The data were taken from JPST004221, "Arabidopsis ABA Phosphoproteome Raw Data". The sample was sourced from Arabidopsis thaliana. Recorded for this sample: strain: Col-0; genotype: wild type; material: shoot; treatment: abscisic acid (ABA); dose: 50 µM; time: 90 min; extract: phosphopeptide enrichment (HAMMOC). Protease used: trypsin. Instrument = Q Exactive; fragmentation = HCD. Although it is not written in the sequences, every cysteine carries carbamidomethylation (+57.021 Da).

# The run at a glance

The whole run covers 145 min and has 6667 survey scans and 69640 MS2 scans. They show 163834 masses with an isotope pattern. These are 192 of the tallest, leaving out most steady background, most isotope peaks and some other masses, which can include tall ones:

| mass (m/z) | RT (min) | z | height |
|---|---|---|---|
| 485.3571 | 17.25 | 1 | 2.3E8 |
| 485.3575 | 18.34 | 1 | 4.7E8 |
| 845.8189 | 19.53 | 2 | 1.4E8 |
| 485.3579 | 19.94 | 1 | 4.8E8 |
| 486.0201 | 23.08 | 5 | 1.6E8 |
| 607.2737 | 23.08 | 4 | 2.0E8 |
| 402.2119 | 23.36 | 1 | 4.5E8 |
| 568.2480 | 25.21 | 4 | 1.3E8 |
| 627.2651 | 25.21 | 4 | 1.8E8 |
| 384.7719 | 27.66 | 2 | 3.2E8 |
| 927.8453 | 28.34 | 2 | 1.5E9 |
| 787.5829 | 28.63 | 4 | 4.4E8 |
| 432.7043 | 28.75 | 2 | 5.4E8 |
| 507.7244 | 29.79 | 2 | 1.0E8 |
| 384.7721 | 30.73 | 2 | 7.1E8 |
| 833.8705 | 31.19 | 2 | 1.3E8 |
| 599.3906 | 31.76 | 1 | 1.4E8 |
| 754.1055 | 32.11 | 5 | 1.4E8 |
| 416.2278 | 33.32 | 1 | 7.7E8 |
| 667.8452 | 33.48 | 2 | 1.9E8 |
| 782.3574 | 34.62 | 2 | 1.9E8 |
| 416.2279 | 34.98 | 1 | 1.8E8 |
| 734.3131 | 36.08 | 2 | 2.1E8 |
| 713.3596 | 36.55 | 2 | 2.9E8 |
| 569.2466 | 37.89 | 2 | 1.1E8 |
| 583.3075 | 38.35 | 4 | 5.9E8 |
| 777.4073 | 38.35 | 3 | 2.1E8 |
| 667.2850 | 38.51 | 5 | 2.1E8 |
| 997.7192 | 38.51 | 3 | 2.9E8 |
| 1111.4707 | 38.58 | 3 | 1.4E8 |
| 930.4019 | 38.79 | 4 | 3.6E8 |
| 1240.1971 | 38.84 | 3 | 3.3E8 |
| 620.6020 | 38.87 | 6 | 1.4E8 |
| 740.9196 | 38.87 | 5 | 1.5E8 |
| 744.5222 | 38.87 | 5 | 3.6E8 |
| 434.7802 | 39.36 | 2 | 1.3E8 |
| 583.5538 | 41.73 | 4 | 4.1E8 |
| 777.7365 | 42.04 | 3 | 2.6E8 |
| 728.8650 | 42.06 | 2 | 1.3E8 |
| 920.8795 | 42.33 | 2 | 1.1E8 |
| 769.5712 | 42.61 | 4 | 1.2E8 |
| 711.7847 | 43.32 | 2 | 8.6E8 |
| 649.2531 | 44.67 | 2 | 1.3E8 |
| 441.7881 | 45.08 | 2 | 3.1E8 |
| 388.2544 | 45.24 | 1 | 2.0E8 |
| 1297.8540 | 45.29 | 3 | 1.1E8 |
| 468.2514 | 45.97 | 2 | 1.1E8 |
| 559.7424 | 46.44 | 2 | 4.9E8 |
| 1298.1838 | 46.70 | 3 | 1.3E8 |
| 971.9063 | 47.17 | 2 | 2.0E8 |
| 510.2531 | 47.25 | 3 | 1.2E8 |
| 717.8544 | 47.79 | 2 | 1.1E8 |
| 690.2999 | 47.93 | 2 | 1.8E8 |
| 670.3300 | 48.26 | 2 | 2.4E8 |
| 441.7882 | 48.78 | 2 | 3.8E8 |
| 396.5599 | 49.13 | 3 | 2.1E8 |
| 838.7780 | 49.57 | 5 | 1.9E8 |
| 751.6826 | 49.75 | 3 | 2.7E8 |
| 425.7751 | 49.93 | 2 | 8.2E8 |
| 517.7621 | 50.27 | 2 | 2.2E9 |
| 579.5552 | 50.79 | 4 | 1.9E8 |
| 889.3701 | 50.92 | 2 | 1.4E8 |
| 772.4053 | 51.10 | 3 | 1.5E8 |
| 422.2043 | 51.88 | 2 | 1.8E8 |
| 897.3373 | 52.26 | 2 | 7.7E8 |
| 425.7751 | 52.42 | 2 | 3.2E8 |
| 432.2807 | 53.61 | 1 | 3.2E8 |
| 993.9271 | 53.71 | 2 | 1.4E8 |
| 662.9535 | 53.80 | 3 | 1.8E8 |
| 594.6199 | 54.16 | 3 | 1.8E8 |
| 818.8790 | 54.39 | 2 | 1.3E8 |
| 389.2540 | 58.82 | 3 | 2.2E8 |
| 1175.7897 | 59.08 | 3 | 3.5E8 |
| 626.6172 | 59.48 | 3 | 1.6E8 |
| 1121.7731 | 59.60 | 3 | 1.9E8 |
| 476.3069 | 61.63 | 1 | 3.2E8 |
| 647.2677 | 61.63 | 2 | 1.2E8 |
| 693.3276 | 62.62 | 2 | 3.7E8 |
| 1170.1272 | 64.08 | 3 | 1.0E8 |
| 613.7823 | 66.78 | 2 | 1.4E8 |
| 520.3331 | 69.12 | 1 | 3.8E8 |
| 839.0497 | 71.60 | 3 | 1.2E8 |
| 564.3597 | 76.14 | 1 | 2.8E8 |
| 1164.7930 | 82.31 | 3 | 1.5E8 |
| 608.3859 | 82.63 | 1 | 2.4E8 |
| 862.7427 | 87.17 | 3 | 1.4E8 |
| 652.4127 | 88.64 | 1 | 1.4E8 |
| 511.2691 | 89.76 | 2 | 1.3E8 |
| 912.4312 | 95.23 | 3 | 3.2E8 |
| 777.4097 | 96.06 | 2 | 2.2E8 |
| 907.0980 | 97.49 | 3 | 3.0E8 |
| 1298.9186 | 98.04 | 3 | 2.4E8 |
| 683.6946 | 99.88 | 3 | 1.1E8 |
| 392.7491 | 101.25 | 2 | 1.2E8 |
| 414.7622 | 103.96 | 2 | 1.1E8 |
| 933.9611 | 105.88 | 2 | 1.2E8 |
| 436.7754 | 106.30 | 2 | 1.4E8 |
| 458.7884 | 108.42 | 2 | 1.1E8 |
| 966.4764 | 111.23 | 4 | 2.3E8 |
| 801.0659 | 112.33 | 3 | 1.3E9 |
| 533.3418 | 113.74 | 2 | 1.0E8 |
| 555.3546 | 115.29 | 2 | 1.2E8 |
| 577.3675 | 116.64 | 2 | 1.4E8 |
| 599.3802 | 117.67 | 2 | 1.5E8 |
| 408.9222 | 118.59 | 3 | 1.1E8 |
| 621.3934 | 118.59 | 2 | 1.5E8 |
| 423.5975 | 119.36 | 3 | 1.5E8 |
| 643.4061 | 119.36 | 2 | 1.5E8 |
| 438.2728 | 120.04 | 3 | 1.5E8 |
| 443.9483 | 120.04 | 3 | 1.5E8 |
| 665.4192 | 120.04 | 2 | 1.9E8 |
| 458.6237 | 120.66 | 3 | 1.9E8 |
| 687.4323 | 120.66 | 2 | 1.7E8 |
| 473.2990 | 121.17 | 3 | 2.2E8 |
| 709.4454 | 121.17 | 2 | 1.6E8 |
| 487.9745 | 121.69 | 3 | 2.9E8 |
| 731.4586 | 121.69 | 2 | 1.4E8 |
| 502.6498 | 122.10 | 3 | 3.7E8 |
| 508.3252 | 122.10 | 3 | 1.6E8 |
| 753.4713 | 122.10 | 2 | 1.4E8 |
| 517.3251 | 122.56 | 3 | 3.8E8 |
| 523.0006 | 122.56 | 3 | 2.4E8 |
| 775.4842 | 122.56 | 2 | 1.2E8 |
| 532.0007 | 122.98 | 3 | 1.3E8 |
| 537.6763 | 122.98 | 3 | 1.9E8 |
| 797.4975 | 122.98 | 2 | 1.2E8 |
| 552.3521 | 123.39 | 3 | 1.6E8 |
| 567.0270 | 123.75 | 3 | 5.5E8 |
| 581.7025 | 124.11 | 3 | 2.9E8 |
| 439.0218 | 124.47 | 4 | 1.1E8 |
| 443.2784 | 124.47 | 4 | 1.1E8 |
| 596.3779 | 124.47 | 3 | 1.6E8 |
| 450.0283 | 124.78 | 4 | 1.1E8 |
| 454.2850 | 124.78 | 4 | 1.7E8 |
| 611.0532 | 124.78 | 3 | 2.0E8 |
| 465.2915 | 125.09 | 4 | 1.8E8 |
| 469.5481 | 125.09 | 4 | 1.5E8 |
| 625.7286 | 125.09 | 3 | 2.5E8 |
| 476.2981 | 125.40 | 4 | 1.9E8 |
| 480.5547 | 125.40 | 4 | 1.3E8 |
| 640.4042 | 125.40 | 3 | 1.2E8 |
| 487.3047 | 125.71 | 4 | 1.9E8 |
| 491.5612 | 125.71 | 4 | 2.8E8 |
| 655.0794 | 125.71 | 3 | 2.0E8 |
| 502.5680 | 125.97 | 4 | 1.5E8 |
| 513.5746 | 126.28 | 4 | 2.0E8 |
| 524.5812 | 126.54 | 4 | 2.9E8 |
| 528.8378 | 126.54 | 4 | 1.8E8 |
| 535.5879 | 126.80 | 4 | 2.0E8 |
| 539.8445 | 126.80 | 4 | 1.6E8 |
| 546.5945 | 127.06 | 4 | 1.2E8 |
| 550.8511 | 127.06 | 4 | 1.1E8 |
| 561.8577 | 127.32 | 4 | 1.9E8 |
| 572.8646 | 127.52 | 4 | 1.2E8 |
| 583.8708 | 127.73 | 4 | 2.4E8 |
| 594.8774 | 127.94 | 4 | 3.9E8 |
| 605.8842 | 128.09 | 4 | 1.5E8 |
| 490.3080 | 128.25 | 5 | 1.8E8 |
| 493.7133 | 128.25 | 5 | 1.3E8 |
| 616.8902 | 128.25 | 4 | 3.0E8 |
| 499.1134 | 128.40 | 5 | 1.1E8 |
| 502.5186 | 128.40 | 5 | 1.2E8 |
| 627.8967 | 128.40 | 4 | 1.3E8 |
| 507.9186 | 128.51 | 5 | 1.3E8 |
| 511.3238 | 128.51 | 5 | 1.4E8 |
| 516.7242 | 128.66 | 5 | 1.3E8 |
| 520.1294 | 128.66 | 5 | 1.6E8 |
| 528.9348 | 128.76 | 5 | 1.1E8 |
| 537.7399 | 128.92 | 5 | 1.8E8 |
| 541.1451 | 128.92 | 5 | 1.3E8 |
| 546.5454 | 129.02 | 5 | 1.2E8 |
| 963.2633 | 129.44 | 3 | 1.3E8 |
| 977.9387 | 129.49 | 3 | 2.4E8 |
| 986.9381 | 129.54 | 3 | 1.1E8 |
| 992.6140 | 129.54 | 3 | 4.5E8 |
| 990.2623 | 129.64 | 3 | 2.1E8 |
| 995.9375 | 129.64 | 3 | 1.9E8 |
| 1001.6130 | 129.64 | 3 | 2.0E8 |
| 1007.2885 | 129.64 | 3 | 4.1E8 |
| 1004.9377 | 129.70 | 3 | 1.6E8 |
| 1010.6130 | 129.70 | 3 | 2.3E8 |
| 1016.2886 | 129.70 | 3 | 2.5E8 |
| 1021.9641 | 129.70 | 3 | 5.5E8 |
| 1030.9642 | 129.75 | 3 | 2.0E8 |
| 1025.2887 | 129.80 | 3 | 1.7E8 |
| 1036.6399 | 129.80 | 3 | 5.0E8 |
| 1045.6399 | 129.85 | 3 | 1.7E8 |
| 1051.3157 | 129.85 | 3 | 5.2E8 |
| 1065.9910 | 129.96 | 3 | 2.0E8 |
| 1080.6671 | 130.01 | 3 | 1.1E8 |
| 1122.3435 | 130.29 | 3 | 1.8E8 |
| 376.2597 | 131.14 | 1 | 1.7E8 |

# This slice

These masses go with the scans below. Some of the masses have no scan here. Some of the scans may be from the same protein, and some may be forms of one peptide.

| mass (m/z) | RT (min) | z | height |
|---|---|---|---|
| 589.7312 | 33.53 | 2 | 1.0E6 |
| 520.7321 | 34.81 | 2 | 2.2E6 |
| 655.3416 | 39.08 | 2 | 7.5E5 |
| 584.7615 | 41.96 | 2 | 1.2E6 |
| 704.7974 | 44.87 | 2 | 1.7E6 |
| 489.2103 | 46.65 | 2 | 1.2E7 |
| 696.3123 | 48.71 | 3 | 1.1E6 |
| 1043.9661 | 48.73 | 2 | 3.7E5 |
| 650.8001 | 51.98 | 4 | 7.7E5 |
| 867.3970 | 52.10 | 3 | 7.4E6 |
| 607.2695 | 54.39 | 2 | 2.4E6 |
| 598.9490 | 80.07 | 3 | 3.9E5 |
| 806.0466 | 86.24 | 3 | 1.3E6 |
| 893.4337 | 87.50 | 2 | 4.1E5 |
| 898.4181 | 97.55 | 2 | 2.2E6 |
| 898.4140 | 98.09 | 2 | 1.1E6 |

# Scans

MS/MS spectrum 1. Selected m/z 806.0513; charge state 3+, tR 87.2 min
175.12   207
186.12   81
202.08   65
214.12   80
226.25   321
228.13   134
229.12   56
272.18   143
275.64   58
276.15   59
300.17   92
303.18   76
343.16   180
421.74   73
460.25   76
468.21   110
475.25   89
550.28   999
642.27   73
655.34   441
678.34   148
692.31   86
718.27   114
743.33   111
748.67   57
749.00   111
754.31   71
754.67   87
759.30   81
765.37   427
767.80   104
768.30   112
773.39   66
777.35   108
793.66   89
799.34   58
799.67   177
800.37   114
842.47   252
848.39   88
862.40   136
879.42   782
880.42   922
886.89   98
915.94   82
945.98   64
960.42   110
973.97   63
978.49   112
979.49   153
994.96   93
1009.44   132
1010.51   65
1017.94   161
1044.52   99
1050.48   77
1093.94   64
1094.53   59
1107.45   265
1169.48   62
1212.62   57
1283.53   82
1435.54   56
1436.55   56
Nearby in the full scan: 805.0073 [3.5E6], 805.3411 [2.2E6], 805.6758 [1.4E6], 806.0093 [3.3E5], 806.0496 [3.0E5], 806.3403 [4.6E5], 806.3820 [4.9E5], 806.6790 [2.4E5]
Potential peptides:
1. S[Phospho]LHISM[Oxidation]NLDPPASDPTALPSTR [65%]
2. SLHIS[Phospho]M[Oxidation]NLDPPASDPTALPSTR [20%]
The fragments leave the site open.
Identified fragments (top candidate): 175.12 = y1, 460.25 = y4, 842.47 = y8, 421.74 = y8²⁺, 1212.62 = y12, 655.34 = y13²⁺, 1107.45 = b9, 978.49 = b19-H3PO4²⁺, 773.39 = p-H3PO4³⁺, 800.37 = p-NH3³⁺, 343.16 = internal NLD, 468.21 = internal PPASD

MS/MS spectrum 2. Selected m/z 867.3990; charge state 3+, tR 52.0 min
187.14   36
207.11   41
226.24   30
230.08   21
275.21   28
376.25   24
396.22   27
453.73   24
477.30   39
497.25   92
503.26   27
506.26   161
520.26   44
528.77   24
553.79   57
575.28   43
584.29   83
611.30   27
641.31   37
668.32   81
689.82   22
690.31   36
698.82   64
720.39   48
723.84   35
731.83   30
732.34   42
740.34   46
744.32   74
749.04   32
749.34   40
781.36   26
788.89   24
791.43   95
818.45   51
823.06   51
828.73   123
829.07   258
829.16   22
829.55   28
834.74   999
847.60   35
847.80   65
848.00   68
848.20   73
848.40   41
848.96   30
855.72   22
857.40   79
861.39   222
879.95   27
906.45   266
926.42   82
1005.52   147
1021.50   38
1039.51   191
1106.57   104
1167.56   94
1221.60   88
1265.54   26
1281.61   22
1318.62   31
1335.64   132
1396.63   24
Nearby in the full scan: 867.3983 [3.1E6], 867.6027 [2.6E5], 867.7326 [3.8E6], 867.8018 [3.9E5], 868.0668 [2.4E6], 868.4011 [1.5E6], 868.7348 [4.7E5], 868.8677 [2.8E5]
Potential peptides:
1. EEVRDDIS[Phospho]LQNDTVDANETTKK [99%]
Identified fragments: 275.21 = y2, 376.25 = y3, 477.30 = y4, 720.39 = y6, 791.43 = y7, 396.22 = y7²⁺, 906.45 = y8, 453.73 = y8²⁺, 1005.52 = y9, 503.26 = y9²⁺, 1106.57 = y10, 553.79 = y10²⁺, 1221.60 = y11, 611.30 = y11²⁺, 1335.64 = y12, 668.32 = y12²⁺, 788.89 = y14²⁺, 781.36 = y20³⁺, 744.32 = b6, 857.40 = b7, 1265.54 = b10, 1318.62 = y12-NH3, 723.84 = y13-NH3²⁺, 879.95 = y16-H3PO4²⁺, 926.42 = b8-H3PO4, 1039.51 = b9-H3PO4, 520.26 = b9-H3PO4²⁺, 1167.56 = b10-H3PO4, 584.29 = b10-H3PO4²⁺, 1281.61 = b11-H3PO4, 641.31 = b11-H3PO4²⁺, 1396.63 = b12-H3PO4, 698.82 = b12-H3PO4²⁺, 749.34 = b13-H3PO4²⁺, 834.74 = p-H3PO4³⁺, 861.39 = p-H2O³⁺, 230.08 = internal ND

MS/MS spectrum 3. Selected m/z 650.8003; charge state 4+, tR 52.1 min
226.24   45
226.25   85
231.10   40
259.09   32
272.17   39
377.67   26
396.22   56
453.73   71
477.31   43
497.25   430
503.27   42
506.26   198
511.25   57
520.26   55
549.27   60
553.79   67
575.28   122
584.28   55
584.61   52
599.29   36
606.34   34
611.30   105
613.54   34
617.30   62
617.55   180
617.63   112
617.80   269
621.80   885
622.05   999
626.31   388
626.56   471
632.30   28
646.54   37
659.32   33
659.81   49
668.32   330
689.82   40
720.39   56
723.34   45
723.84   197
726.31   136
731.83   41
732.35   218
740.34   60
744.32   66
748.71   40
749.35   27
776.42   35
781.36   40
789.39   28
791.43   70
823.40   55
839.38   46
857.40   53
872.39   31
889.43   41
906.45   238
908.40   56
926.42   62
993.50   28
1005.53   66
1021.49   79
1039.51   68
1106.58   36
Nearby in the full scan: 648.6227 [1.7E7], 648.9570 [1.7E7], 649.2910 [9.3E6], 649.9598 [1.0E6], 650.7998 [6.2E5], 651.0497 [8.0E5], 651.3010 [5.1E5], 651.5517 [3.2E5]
Same neutral mass as scan 2, in a different charge state and at about the same time. Recurring here: scan 2's y8²⁺, y9, y9²⁺, y10, y10²⁺, y11²⁺, y12²⁺ and y20³⁺.
Potential peptides:
1. EEVRDDIS[Phospho]LQNDTVDANETTKK [99%]
Identified fragments: 477.31 = y4, 606.34 = y5, 720.39 = y6, 791.43 = y7, 396.22 = y7²⁺, 906.45 = y8, 453.73 = y8²⁺, 1005.53 = y9, 503.27 = y9²⁺, 1106.58 = y10, 553.79 = y10²⁺, 611.30 = y11²⁺, 668.32 = y12²⁺, 732.35 = y13²⁺, 872.39 = y15²⁺, 781.36 = y20³⁺, 259.09 = b2, 744.32 = b6, 857.40 = b7, 889.43 = y8-NH3, 659.32 = y12-H2O²⁺, 659.81 = y12-NH3²⁺, 723.34 = y13-H2O²⁺, 723.84 = y13-NH3²⁺, 823.40 = y15-H3PO4²⁺, 726.31 = b6-H2O, 839.38 = b7-H2O, 926.42 = b8-H3PO4, 1039.51 = b9-H3PO4, 520.26 = b9-H3PO4²⁺, 584.28 = b10-H3PO4²⁺, 231.10 = a2, 626.31 = p-H3PO4⁴⁺, 646.54 = p-NH3⁴⁺, 626.56 = p-H3PO4⁴⁺ isotope

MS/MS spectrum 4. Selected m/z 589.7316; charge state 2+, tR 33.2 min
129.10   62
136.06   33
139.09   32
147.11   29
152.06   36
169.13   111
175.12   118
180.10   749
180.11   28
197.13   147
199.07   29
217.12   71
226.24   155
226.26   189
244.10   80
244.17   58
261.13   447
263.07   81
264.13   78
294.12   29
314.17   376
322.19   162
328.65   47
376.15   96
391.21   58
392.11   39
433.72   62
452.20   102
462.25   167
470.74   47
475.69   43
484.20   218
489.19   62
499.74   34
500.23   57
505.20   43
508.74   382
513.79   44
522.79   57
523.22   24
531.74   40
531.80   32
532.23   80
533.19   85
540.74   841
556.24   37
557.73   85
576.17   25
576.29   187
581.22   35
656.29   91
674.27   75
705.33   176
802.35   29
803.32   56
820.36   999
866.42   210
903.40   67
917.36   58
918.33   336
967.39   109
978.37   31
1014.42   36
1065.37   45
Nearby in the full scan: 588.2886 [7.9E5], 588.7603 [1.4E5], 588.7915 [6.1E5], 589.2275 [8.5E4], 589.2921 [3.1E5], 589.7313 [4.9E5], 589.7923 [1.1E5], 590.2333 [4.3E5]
Potential peptides:
1. LM[Oxidation]DENAS[Phospho]FR [99%]
Identified fragments: 175.12 = y1, 322.19 = y2, 489.19 = y3, 674.27 = y5, 918.33 = y7, 1065.37 = y8, 533.19 = y8²⁺, 261.13 = b2, 376.15 = b3, 505.20 = b4, 391.21 = y3-H3PO4, 462.25 = y4-H3PO4, 576.29 = y5-H3PO4, 705.33 = y6-H3PO4, 820.36 = y7-H3PO4, 967.39 = y8-H3PO4, 484.20 = y8-H3PO4²⁺, 197.13 = b2-CH4SO, 540.74 = p-H3PO4²⁺, 557.73 = p-CH4SO²⁺, 581.22 = p-NH3²⁺, 263.07 = internal M[Oxidation]D, 392.11 = internal M[Oxidation]DE

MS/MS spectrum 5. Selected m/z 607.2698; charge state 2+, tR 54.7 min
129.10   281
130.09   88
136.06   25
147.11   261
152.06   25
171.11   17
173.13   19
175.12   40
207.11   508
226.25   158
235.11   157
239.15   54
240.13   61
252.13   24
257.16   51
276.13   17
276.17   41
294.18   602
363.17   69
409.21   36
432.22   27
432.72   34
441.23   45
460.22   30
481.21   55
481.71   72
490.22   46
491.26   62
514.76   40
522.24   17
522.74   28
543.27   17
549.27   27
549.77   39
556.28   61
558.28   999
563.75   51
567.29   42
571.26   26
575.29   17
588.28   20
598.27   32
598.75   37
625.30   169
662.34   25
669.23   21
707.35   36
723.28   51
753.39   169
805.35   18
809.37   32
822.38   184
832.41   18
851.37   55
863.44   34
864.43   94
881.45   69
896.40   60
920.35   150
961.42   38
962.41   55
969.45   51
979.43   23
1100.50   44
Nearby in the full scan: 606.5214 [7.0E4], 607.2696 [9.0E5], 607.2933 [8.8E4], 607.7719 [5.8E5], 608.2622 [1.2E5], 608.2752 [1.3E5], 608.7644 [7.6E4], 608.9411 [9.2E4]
Potential peptides:
1. SFQKS[Phospho]FDFK [99%]
Identified fragments: 147.11 = y1, 294.18 = y2, 409.21 = y3, 556.28 = y4, 723.28 = y5, 851.37 = y6, 979.43 = y7, 490.22 = y7²⁺, 563.75 = y8²⁺, 235.11 = b2, 363.17 = b3, 491.26 = b4, 920.35 = b7, 129.10 = y1-H2O, 130.09 = y1-NH3, 276.17 = y2-H2O, 625.30 = y5-H3PO4, 753.39 = y6-H3PO4, 881.45 = y7-H3PO4, 961.42 = y7-H2O, 962.41 = y7-NH3, 441.23 = y7-H3PO4²⁺, 481.21 = y7-H2O²⁺, 481.71 = y7-NH3²⁺, 514.76 = y8-H3PO4²⁺, 707.35 = b6-H3PO4, 822.38 = b7-H3PO4, 969.45 = b8-H3PO4, 207.11 = a2, 558.28 = p-H3PO4²⁺, 598.27 = p-H2O²⁺, 598.75 = p-NH3²⁺, 257.16 = internal QK, 276.13 = internal FQ

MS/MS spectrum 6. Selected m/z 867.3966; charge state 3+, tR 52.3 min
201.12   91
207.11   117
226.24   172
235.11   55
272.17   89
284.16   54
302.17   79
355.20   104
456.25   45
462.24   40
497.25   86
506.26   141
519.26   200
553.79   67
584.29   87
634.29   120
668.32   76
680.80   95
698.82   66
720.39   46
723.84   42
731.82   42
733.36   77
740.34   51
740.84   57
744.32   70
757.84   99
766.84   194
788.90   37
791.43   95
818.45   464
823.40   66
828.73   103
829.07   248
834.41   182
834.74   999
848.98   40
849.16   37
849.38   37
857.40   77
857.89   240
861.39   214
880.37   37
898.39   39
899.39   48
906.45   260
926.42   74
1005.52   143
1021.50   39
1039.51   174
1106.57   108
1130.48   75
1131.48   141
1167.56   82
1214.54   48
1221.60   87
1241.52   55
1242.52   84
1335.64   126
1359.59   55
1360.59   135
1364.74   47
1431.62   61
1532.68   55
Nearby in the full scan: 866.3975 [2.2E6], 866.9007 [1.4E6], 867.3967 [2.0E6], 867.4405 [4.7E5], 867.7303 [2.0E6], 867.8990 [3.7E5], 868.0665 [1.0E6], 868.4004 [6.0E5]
Same neutral mass as scan 3, in a different charge state and at about the same time. Shared peaks include scan 3's b7, y6, y7, y8, y9, y10, y10²⁺ and y12²⁺.
Potential peptides:
1. EEVRDDIS[Phospho]LQNDTVDANETTKK [99%]
Identified fragments: 720.39 = y6, 791.43 = y7, 906.45 = y8, 1005.52 = y9, 1106.57 = y10, 553.79 = y10²⁺, 1221.60 = y11, 1335.64 = y12, 668.32 = y12²⁺, 788.90 = y14²⁺, 744.32 = b6, 857.40 = b7, 723.84 = y13-NH3²⁺, 926.42 = b8-H3PO4, 1039.51 = b9-H3PO4, 1167.56 = b10-H3PO4, 584.29 = b10-H3PO4²⁺, 698.82 = b12-H3PO4²⁺, 834.74 = p-H3PO4³⁺, 861.39 = p-H2O³⁺, 201.12 = internal TV

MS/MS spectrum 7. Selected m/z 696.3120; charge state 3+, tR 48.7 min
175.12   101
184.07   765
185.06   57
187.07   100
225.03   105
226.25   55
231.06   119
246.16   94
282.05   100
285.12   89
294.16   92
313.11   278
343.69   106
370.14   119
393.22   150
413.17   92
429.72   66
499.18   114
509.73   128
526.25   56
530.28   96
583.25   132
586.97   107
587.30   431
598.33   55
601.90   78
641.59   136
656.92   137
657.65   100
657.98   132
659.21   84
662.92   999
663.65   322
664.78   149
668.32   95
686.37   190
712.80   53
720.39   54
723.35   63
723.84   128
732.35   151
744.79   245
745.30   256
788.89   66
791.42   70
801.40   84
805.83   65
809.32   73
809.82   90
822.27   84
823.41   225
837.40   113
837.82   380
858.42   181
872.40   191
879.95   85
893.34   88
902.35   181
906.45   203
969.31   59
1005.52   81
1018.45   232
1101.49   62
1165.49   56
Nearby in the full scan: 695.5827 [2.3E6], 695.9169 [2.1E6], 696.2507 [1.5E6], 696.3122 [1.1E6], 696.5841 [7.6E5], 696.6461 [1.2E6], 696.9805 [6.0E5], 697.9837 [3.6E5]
Relative to scan 6, the neutral mass is about 513.25 Da lighter. Recurring here: that scan's y6, y7, y8, y9, y12²⁺ and y14²⁺. Shifted by that mass: that scan's b6 to 231.06 (b2 here).
Potential peptides:
1. DDIS[Phospho]LQNDTVDANETTKK [99%]
Identified fragments: 720.39 = y6, 791.42 = y7, 906.45 = y8, 1005.52 = y9, 668.32 = y12²⁺, 732.35 = y13²⁺, 788.89 = y14²⁺, 872.40 = y15²⁺, 231.06 = b2, 723.35 = y13-H2O²⁺, 723.84 = y13-NH3²⁺, 823.41 = y15-H3PO4²⁺, 879.95 = y16-H3PO4²⁺, 413.17 = b4-H3PO4, 526.25 = b5-H3PO4, 663.65 = p-H3PO4³⁺

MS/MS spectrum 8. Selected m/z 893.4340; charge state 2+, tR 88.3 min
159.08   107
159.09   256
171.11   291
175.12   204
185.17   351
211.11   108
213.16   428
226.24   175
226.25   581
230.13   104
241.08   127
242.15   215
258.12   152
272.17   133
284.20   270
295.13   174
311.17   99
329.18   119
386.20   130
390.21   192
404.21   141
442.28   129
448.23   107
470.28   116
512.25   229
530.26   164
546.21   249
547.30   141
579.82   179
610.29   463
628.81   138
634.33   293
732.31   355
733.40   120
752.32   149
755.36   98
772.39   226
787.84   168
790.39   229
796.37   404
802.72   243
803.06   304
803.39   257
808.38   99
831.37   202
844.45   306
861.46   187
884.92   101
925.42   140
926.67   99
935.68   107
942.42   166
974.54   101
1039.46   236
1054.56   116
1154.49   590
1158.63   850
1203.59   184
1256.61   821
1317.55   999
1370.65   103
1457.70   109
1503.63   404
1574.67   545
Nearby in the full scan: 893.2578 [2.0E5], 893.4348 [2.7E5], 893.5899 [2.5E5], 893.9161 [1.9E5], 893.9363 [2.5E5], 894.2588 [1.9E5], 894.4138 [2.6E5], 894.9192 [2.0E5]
Potential peptides:
1. AVASSNPSLQVSVS[Phospho]FGR [99%]
Identified fragments: 175.12 = y1, 546.21 = y4, 732.31 = y6, 831.37 = y7, 1256.61 = y11, 628.81 = y11²⁺, 1370.65 = y12, 808.38 = y15²⁺, 171.11 = b2, 242.15 = b3, 329.18 = b4, 530.26 = b6, 1054.56 = b11, 448.23 = y4-H3PO4, 547.30 = y5-H3PO4, 634.33 = y6-H3PO4, 733.40 = y7-H3PO4, 861.46 = y8-H3PO4, 942.42 = y8-NH3, 974.54 = y9-H3PO4, 1158.63 = y11-H3PO4, 579.82 = y11-H3PO4²⁺, 311.17 = b4-H2O, 512.25 = b6-H2O, 844.45 = p-H3PO4²⁺, 884.92 = p-NH3²⁺, 159.08 = internal AS
Likely also present: VIAWYDNEWGYSQR (2+, m/z 893.91): 213.16 = b2, 284.20 = b3, 390.21 = y3, 470.28 = b4, 610.29 = y5, 796.37 = y6, 925.42 = y7, 1039.46 = y8, 1154.49 = y9, 1317.55 = y10, 1503.63 = y11, 1574.67 = y12

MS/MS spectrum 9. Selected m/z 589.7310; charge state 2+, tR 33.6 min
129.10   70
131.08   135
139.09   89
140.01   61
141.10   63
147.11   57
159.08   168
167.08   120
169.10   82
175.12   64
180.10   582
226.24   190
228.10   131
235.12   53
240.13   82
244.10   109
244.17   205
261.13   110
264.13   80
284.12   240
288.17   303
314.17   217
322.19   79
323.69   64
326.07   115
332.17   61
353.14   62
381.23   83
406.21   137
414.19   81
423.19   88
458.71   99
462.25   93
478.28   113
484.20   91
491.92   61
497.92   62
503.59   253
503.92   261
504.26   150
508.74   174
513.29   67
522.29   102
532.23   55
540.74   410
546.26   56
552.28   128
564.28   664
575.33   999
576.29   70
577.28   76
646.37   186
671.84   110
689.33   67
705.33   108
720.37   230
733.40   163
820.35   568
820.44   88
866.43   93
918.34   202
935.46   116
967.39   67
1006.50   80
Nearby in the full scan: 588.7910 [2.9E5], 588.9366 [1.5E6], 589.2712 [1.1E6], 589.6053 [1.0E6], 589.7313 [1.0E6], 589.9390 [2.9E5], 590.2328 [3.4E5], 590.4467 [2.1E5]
The same precursor as scan 4 and at about the same time. Recurring here: scan 4's b2, y1, y2 and y7.
Potential peptides:
1. LM[Oxidation]DENAS[Phospho]FR [99%]
Identified fragments: 175.12 = y1, 322.19 = y2, 918.34 = y7, 261.13 = b2, 462.25 = y4-H3PO4, 576.29 = y5-H3PO4, 705.33 = y6-H3PO4, 820.35 = y7-H3PO4, 967.39 = y8-H3PO4, 484.20 = y8-H3PO4²⁺, 540.74 = p-H3PO4²⁺

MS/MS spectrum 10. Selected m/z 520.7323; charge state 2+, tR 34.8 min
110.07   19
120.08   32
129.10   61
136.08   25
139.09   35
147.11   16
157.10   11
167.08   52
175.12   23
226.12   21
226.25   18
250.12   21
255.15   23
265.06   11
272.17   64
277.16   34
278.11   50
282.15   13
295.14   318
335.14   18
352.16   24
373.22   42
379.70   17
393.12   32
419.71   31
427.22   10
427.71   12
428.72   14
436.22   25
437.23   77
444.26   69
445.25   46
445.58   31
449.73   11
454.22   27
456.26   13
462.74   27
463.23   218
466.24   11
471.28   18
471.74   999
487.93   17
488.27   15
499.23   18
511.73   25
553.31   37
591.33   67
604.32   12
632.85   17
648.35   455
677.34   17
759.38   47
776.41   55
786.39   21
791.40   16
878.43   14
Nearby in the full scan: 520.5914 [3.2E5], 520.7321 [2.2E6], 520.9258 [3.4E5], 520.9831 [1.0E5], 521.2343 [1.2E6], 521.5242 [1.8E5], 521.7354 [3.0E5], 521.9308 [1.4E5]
Potential peptides:
1. S[Phospho]PQGFATPR [99%]
Identified fragments: 175.12 = y1, 272.17 = y2, 373.22 = y3, 444.26 = y4, 591.33 = y5, 648.35 = y6, 776.41 = y7, 437.23 = y8²⁺, 265.06 = b2, 393.12 = b3, 255.15 = y2-NH3, 759.38 = y7-NH3, 379.70 = y7-H2O²⁺, 428.72 = y8-NH3²⁺, 167.08 = b2-H3PO4, 295.14 = b3-H3PO4, 352.16 = b4-H3PO4, 499.23 = b5-H3PO4, 471.74 = p-H3PO4²⁺, 511.73 = p-H2O²⁺, 226.12 = internal PQ, 120.08 = immonium F

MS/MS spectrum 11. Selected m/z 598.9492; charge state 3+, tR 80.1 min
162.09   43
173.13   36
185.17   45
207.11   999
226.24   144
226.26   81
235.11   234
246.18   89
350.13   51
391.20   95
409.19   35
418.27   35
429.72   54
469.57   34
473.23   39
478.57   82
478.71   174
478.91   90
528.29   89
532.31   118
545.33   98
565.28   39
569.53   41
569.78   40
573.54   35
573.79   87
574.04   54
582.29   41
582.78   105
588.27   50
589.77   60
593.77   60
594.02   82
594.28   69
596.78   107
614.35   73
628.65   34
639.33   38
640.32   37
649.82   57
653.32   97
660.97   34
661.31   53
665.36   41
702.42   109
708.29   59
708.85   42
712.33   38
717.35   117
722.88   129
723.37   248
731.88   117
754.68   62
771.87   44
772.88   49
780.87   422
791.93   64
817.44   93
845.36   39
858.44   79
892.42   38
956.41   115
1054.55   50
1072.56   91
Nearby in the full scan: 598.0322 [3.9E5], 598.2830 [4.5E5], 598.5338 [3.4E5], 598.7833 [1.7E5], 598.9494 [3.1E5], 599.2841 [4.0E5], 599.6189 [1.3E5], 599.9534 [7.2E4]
Potential peptides:
1. SFDFKSS[Phospho]VDGLNTAVK [90%]
2. SFDFKS[Phospho]SVDGLNTAVK [5%]
The fragments leave the site open.
Identified fragments (top candidate): 246.18 = y2, 418.27 = y4, 532.31 = y5, 702.42 = y7, 817.44 = y8, 649.82 = y12²⁺, 780.87 = y14²⁺, 235.11 = b2, 350.13 = b3, 712.33 = b6, 1072.56 = y11-H3PO4, 731.88 = y14-H3PO4²⁺, 771.87 = y14-H2O²⁺, 207.11 = a2, 391.20 = internal DFK

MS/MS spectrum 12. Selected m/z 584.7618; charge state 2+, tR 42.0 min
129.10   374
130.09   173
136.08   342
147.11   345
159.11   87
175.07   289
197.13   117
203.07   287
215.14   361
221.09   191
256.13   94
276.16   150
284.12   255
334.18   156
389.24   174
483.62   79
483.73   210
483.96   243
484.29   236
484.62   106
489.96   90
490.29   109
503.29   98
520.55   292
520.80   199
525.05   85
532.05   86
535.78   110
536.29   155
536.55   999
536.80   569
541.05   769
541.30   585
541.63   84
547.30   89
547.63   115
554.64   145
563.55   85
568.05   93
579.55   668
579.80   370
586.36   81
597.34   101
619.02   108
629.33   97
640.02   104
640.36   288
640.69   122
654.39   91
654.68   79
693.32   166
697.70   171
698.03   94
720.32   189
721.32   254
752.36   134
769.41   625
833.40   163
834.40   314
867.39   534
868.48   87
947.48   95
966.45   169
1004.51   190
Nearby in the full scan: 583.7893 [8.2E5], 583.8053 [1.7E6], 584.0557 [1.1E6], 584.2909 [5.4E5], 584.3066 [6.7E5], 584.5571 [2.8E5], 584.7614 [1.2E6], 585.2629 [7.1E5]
Potential peptides:
1. DSVDS[Phospho]PVLEK [99%]
Identified fragments: 147.11 = y1, 276.16 = y2, 389.24 = y3, 752.36 = y6, 867.39 = y7, 966.45 = y8, 483.73 = y8²⁺, 203.07 = b2, 129.10 = y1-H2O, 130.09 = y1-NH3, 769.41 = y7-H3PO4, 868.48 = y8-H3PO4, 284.12 = b3-H2O, 175.07 = a2

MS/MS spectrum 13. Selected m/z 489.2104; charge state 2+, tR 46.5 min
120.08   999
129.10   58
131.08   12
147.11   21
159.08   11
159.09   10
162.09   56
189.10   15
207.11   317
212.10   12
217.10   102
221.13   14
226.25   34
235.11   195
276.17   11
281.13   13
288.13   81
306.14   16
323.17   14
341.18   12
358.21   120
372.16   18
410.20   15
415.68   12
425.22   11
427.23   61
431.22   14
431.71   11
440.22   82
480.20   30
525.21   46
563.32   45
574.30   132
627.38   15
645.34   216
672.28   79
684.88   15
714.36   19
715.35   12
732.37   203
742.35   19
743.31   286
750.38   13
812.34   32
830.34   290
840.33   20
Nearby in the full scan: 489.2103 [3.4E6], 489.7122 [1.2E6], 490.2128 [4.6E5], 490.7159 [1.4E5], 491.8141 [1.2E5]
Potential peptides:
1. FSAFS[Phospho]PNK [99%]
Identified fragments: 147.11 = y1, 358.21 = y3, 525.21 = y4, 672.28 = y5, 743.31 = y6, 372.16 = y6²⁺, 830.34 = y7, 415.68 = y7²⁺, 235.11 = b2, 306.14 = b3, 129.10 = y1-H2O, 341.18 = y3-NH3, 427.23 = y4-H3PO4, 574.30 = y5-H3PO4, 645.34 = y6-H3PO4, 323.17 = y6-H3PO4²⁺, 732.37 = y7-H3PO4, 812.34 = y7-H2O, 217.10 = b2-H2O, 288.13 = b3-H2O, 207.11 = a2, 440.22 = p-H3PO4²⁺, 480.20 = p-H2O²⁺, 131.08 = internal SA-CO, 159.08 = internal SA, 212.10 = internal PN, 120.08 = immonium F

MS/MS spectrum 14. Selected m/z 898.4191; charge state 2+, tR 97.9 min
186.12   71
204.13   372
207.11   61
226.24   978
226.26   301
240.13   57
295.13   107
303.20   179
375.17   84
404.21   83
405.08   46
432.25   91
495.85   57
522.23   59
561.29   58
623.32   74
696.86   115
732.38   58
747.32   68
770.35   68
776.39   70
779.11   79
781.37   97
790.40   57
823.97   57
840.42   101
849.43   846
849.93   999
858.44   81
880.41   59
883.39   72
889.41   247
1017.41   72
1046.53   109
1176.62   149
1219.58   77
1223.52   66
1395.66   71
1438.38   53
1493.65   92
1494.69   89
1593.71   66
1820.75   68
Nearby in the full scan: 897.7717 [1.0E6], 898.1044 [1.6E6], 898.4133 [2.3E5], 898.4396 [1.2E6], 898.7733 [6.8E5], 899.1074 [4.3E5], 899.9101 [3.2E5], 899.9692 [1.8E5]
Potential peptides:
1. FSAFS[Phospho]PNKYLEEVGK [99%]
Identified fragments: 204.13 = y2, 303.20 = y3, 432.25 = y4, 561.29 = y5, 1176.62 = y10, 781.37 = y13²⁺, 1493.65 = b12, 747.32 = b12²⁺, 186.12 = y2-H2O, 623.32 = y11-H3PO4²⁺, 696.86 = y12-H3PO4²⁺, 732.38 = y13-H3PO4²⁺, 522.23 = b5-H3PO4, 1395.66 = b12-H3PO4, 207.11 = a2, 849.43 = p-H3PO4²⁺, 889.41 = p-H2O²⁺, 849.93 = p-H3PO4²⁺ isotope

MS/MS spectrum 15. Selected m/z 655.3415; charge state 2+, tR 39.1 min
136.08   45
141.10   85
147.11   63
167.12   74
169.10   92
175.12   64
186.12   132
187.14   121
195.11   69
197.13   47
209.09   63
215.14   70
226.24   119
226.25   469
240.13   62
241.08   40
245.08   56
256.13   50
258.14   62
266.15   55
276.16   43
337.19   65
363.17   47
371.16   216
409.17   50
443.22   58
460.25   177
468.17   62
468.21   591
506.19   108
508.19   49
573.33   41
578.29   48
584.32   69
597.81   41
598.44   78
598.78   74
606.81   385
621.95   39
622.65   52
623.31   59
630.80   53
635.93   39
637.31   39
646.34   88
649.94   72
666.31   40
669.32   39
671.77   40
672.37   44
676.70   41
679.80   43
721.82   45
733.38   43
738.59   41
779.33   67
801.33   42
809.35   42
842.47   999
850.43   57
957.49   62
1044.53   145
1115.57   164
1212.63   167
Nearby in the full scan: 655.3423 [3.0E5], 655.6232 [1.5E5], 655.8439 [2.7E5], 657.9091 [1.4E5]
Potential peptides:
1. PPASDPTALPSTR [99%]
Identified fragments: 175.12 = y1, 460.25 = y4, 573.33 = y5, 842.47 = y8, 957.49 = y9, 1044.53 = y10, 1115.57 = y11, 1212.63 = y12, 606.81 = y12²⁺, 195.11 = b2, 266.15 = b3, 468.21 = b5, 666.31 = b7, 850.43 = b9, 443.22 = y4-NH3, 597.81 = y12-H2O²⁺, 167.12 = a2, 646.34 = p-H2O²⁺, 141.10 = internal PA-CO, 169.10 = internal PA, 256.13 = internal PAS, 371.16 = internal PASD

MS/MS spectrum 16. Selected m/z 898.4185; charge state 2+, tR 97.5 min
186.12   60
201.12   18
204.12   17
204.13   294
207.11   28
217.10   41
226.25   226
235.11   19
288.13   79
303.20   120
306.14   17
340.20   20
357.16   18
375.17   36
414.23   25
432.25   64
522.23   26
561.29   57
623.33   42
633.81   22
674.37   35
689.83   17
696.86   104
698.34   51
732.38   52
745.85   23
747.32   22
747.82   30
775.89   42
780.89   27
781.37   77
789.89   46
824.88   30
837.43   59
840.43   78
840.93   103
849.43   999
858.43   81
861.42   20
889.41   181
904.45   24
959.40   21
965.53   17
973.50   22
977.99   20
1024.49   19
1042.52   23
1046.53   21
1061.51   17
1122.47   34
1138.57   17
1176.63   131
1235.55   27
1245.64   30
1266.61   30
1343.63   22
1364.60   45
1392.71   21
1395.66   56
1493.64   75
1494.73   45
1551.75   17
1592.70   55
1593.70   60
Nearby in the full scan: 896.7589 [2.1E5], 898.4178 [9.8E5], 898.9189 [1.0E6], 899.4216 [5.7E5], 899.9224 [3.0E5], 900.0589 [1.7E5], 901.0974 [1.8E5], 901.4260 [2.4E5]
The same precursor as scan 14 and at about the same time. The peaks in common include that scan's b12, b12²⁺, y2, y3, y4, y5, y10 and y13²⁺.
Potential peptides:
1. FSAFS[Phospho]PNKYLEEVGK [99%]
Identified fragments: 204.13 = y2, 303.20 = y3, 432.25 = y4, 561.29 = y5, 674.37 = y6, 837.43 = y7, 965.53 = y8, 1176.63 = y10, 1343.63 = y11, 745.85 = y12²⁺, 781.37 = y13²⁺, 824.88 = y14²⁺, 235.11 = b2, 306.14 = b3, 959.40 = b8, 1122.47 = b9, 1235.55 = b10, 1364.60 = b11, 1493.64 = b12, 747.32 = b12²⁺, 1592.70 = b13, 186.12 = y2-H2O, 414.23 = y4-H2O, 1245.64 = y11-H3PO4, 623.33 = y11-H3PO4²⁺, 1392.71 = y12-H3PO4, 696.86 = y12-H3PO4²⁺, 732.38 = y13-H3PO4²⁺, 775.89 = y14-H3PO4²⁺, 217.10 = b2-H2O, 288.13 = b3-H2O, 522.23 = b5-H3PO4, 861.42 = b8-H3PO4, 1024.49 = b9-H3PO4, 1266.61 = b11-H3PO4, 633.81 = b11-H3PO4²⁺, 1395.66 = b12-H3PO4, 698.34 = b12-H3PO4²⁺, 1494.73 = b13-H3PO4, 1551.75 = b14-H3PO4, 207.11 = a2, 849.43 = p-H3PO4²⁺, 889.41 = p-H2O²⁺, 340.20 = internal PNK, 747.82 = b12²⁺ isotope, 1593.70 = b13 isotope

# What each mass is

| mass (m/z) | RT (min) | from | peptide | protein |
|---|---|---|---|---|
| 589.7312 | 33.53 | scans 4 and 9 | LM[Oxidation]DENAS[Phospho]FR | Uncharacterized protein (A0A654EEG3) |
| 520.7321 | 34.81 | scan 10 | S[Phospho]PQGFATPR | Uncharacterized protein (A0A654EEG3) |
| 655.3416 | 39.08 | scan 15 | PPASDPTALPSTR | Uncharacterized protein (A0A654EEG3) |
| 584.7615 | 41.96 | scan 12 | DSVDS[Phospho]PVLEK | Uncharacterized protein (A0A654EEG3) |
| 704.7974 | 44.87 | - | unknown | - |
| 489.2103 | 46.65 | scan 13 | FSAFS[Phospho]PNK | Uncharacterized protein (A0A654EEG3) |
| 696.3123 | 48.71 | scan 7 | DDIS[Phospho]LQNDTVDANETTKK | Uncharacterized protein (A0A654EEG3) |
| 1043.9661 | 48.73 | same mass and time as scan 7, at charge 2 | DDIS[Phospho]LQNDTVDANETTKK | Uncharacterized protein (A0A654EEG3) |
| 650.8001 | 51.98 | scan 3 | EEVRDDIS[Phospho]LQNDTVDANETTKK | Uncharacterized protein (A0A654EEG3) |
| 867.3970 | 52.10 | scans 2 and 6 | EEVRDDIS[Phospho]LQNDTVDANETTKK | Uncharacterized protein (A0A654EEG3) |
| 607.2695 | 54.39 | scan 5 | SFQKS[Phospho]FDFK | Uncharacterized protein (A0A654EEG3) |
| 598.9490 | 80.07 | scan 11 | SFDFKSS[Phospho]VDGLNTAVK (site uncertain) | Uncharacterized protein (A0A654EEG3) |
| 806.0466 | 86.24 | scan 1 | S[Phospho]LHISM[Oxidation]NLDPPASDPTALPSTR (site uncertain) | Uncharacterized protein (A0A654EEG3) |
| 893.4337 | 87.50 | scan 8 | AVASSNPSLQVSVS[Phospho]FGR | Uncharacterized protein (A0A654EEG3) |
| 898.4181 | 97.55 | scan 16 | FSAFS[Phospho]PNKYLEEVGK | Uncharacterized protein (A0A654EEG3) |
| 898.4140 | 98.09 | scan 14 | FSAFS[Phospho]PNKYLEEVGK | Uncharacterized protein (A0A654EEG3) |

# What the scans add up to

- Scans 1, 2, 3, 4, 5, 6, 7, 8, 9, 10, 11, 12, 13, 14, 15 and 16: 12 peptides of Uncharacterized protein (At1g24160, A0A654EEG3). These scans cover residues 27-43, 54-68, 102-110, 186-195, 232-253, 323-331, 367-388 and 408-427 of its 540 residues.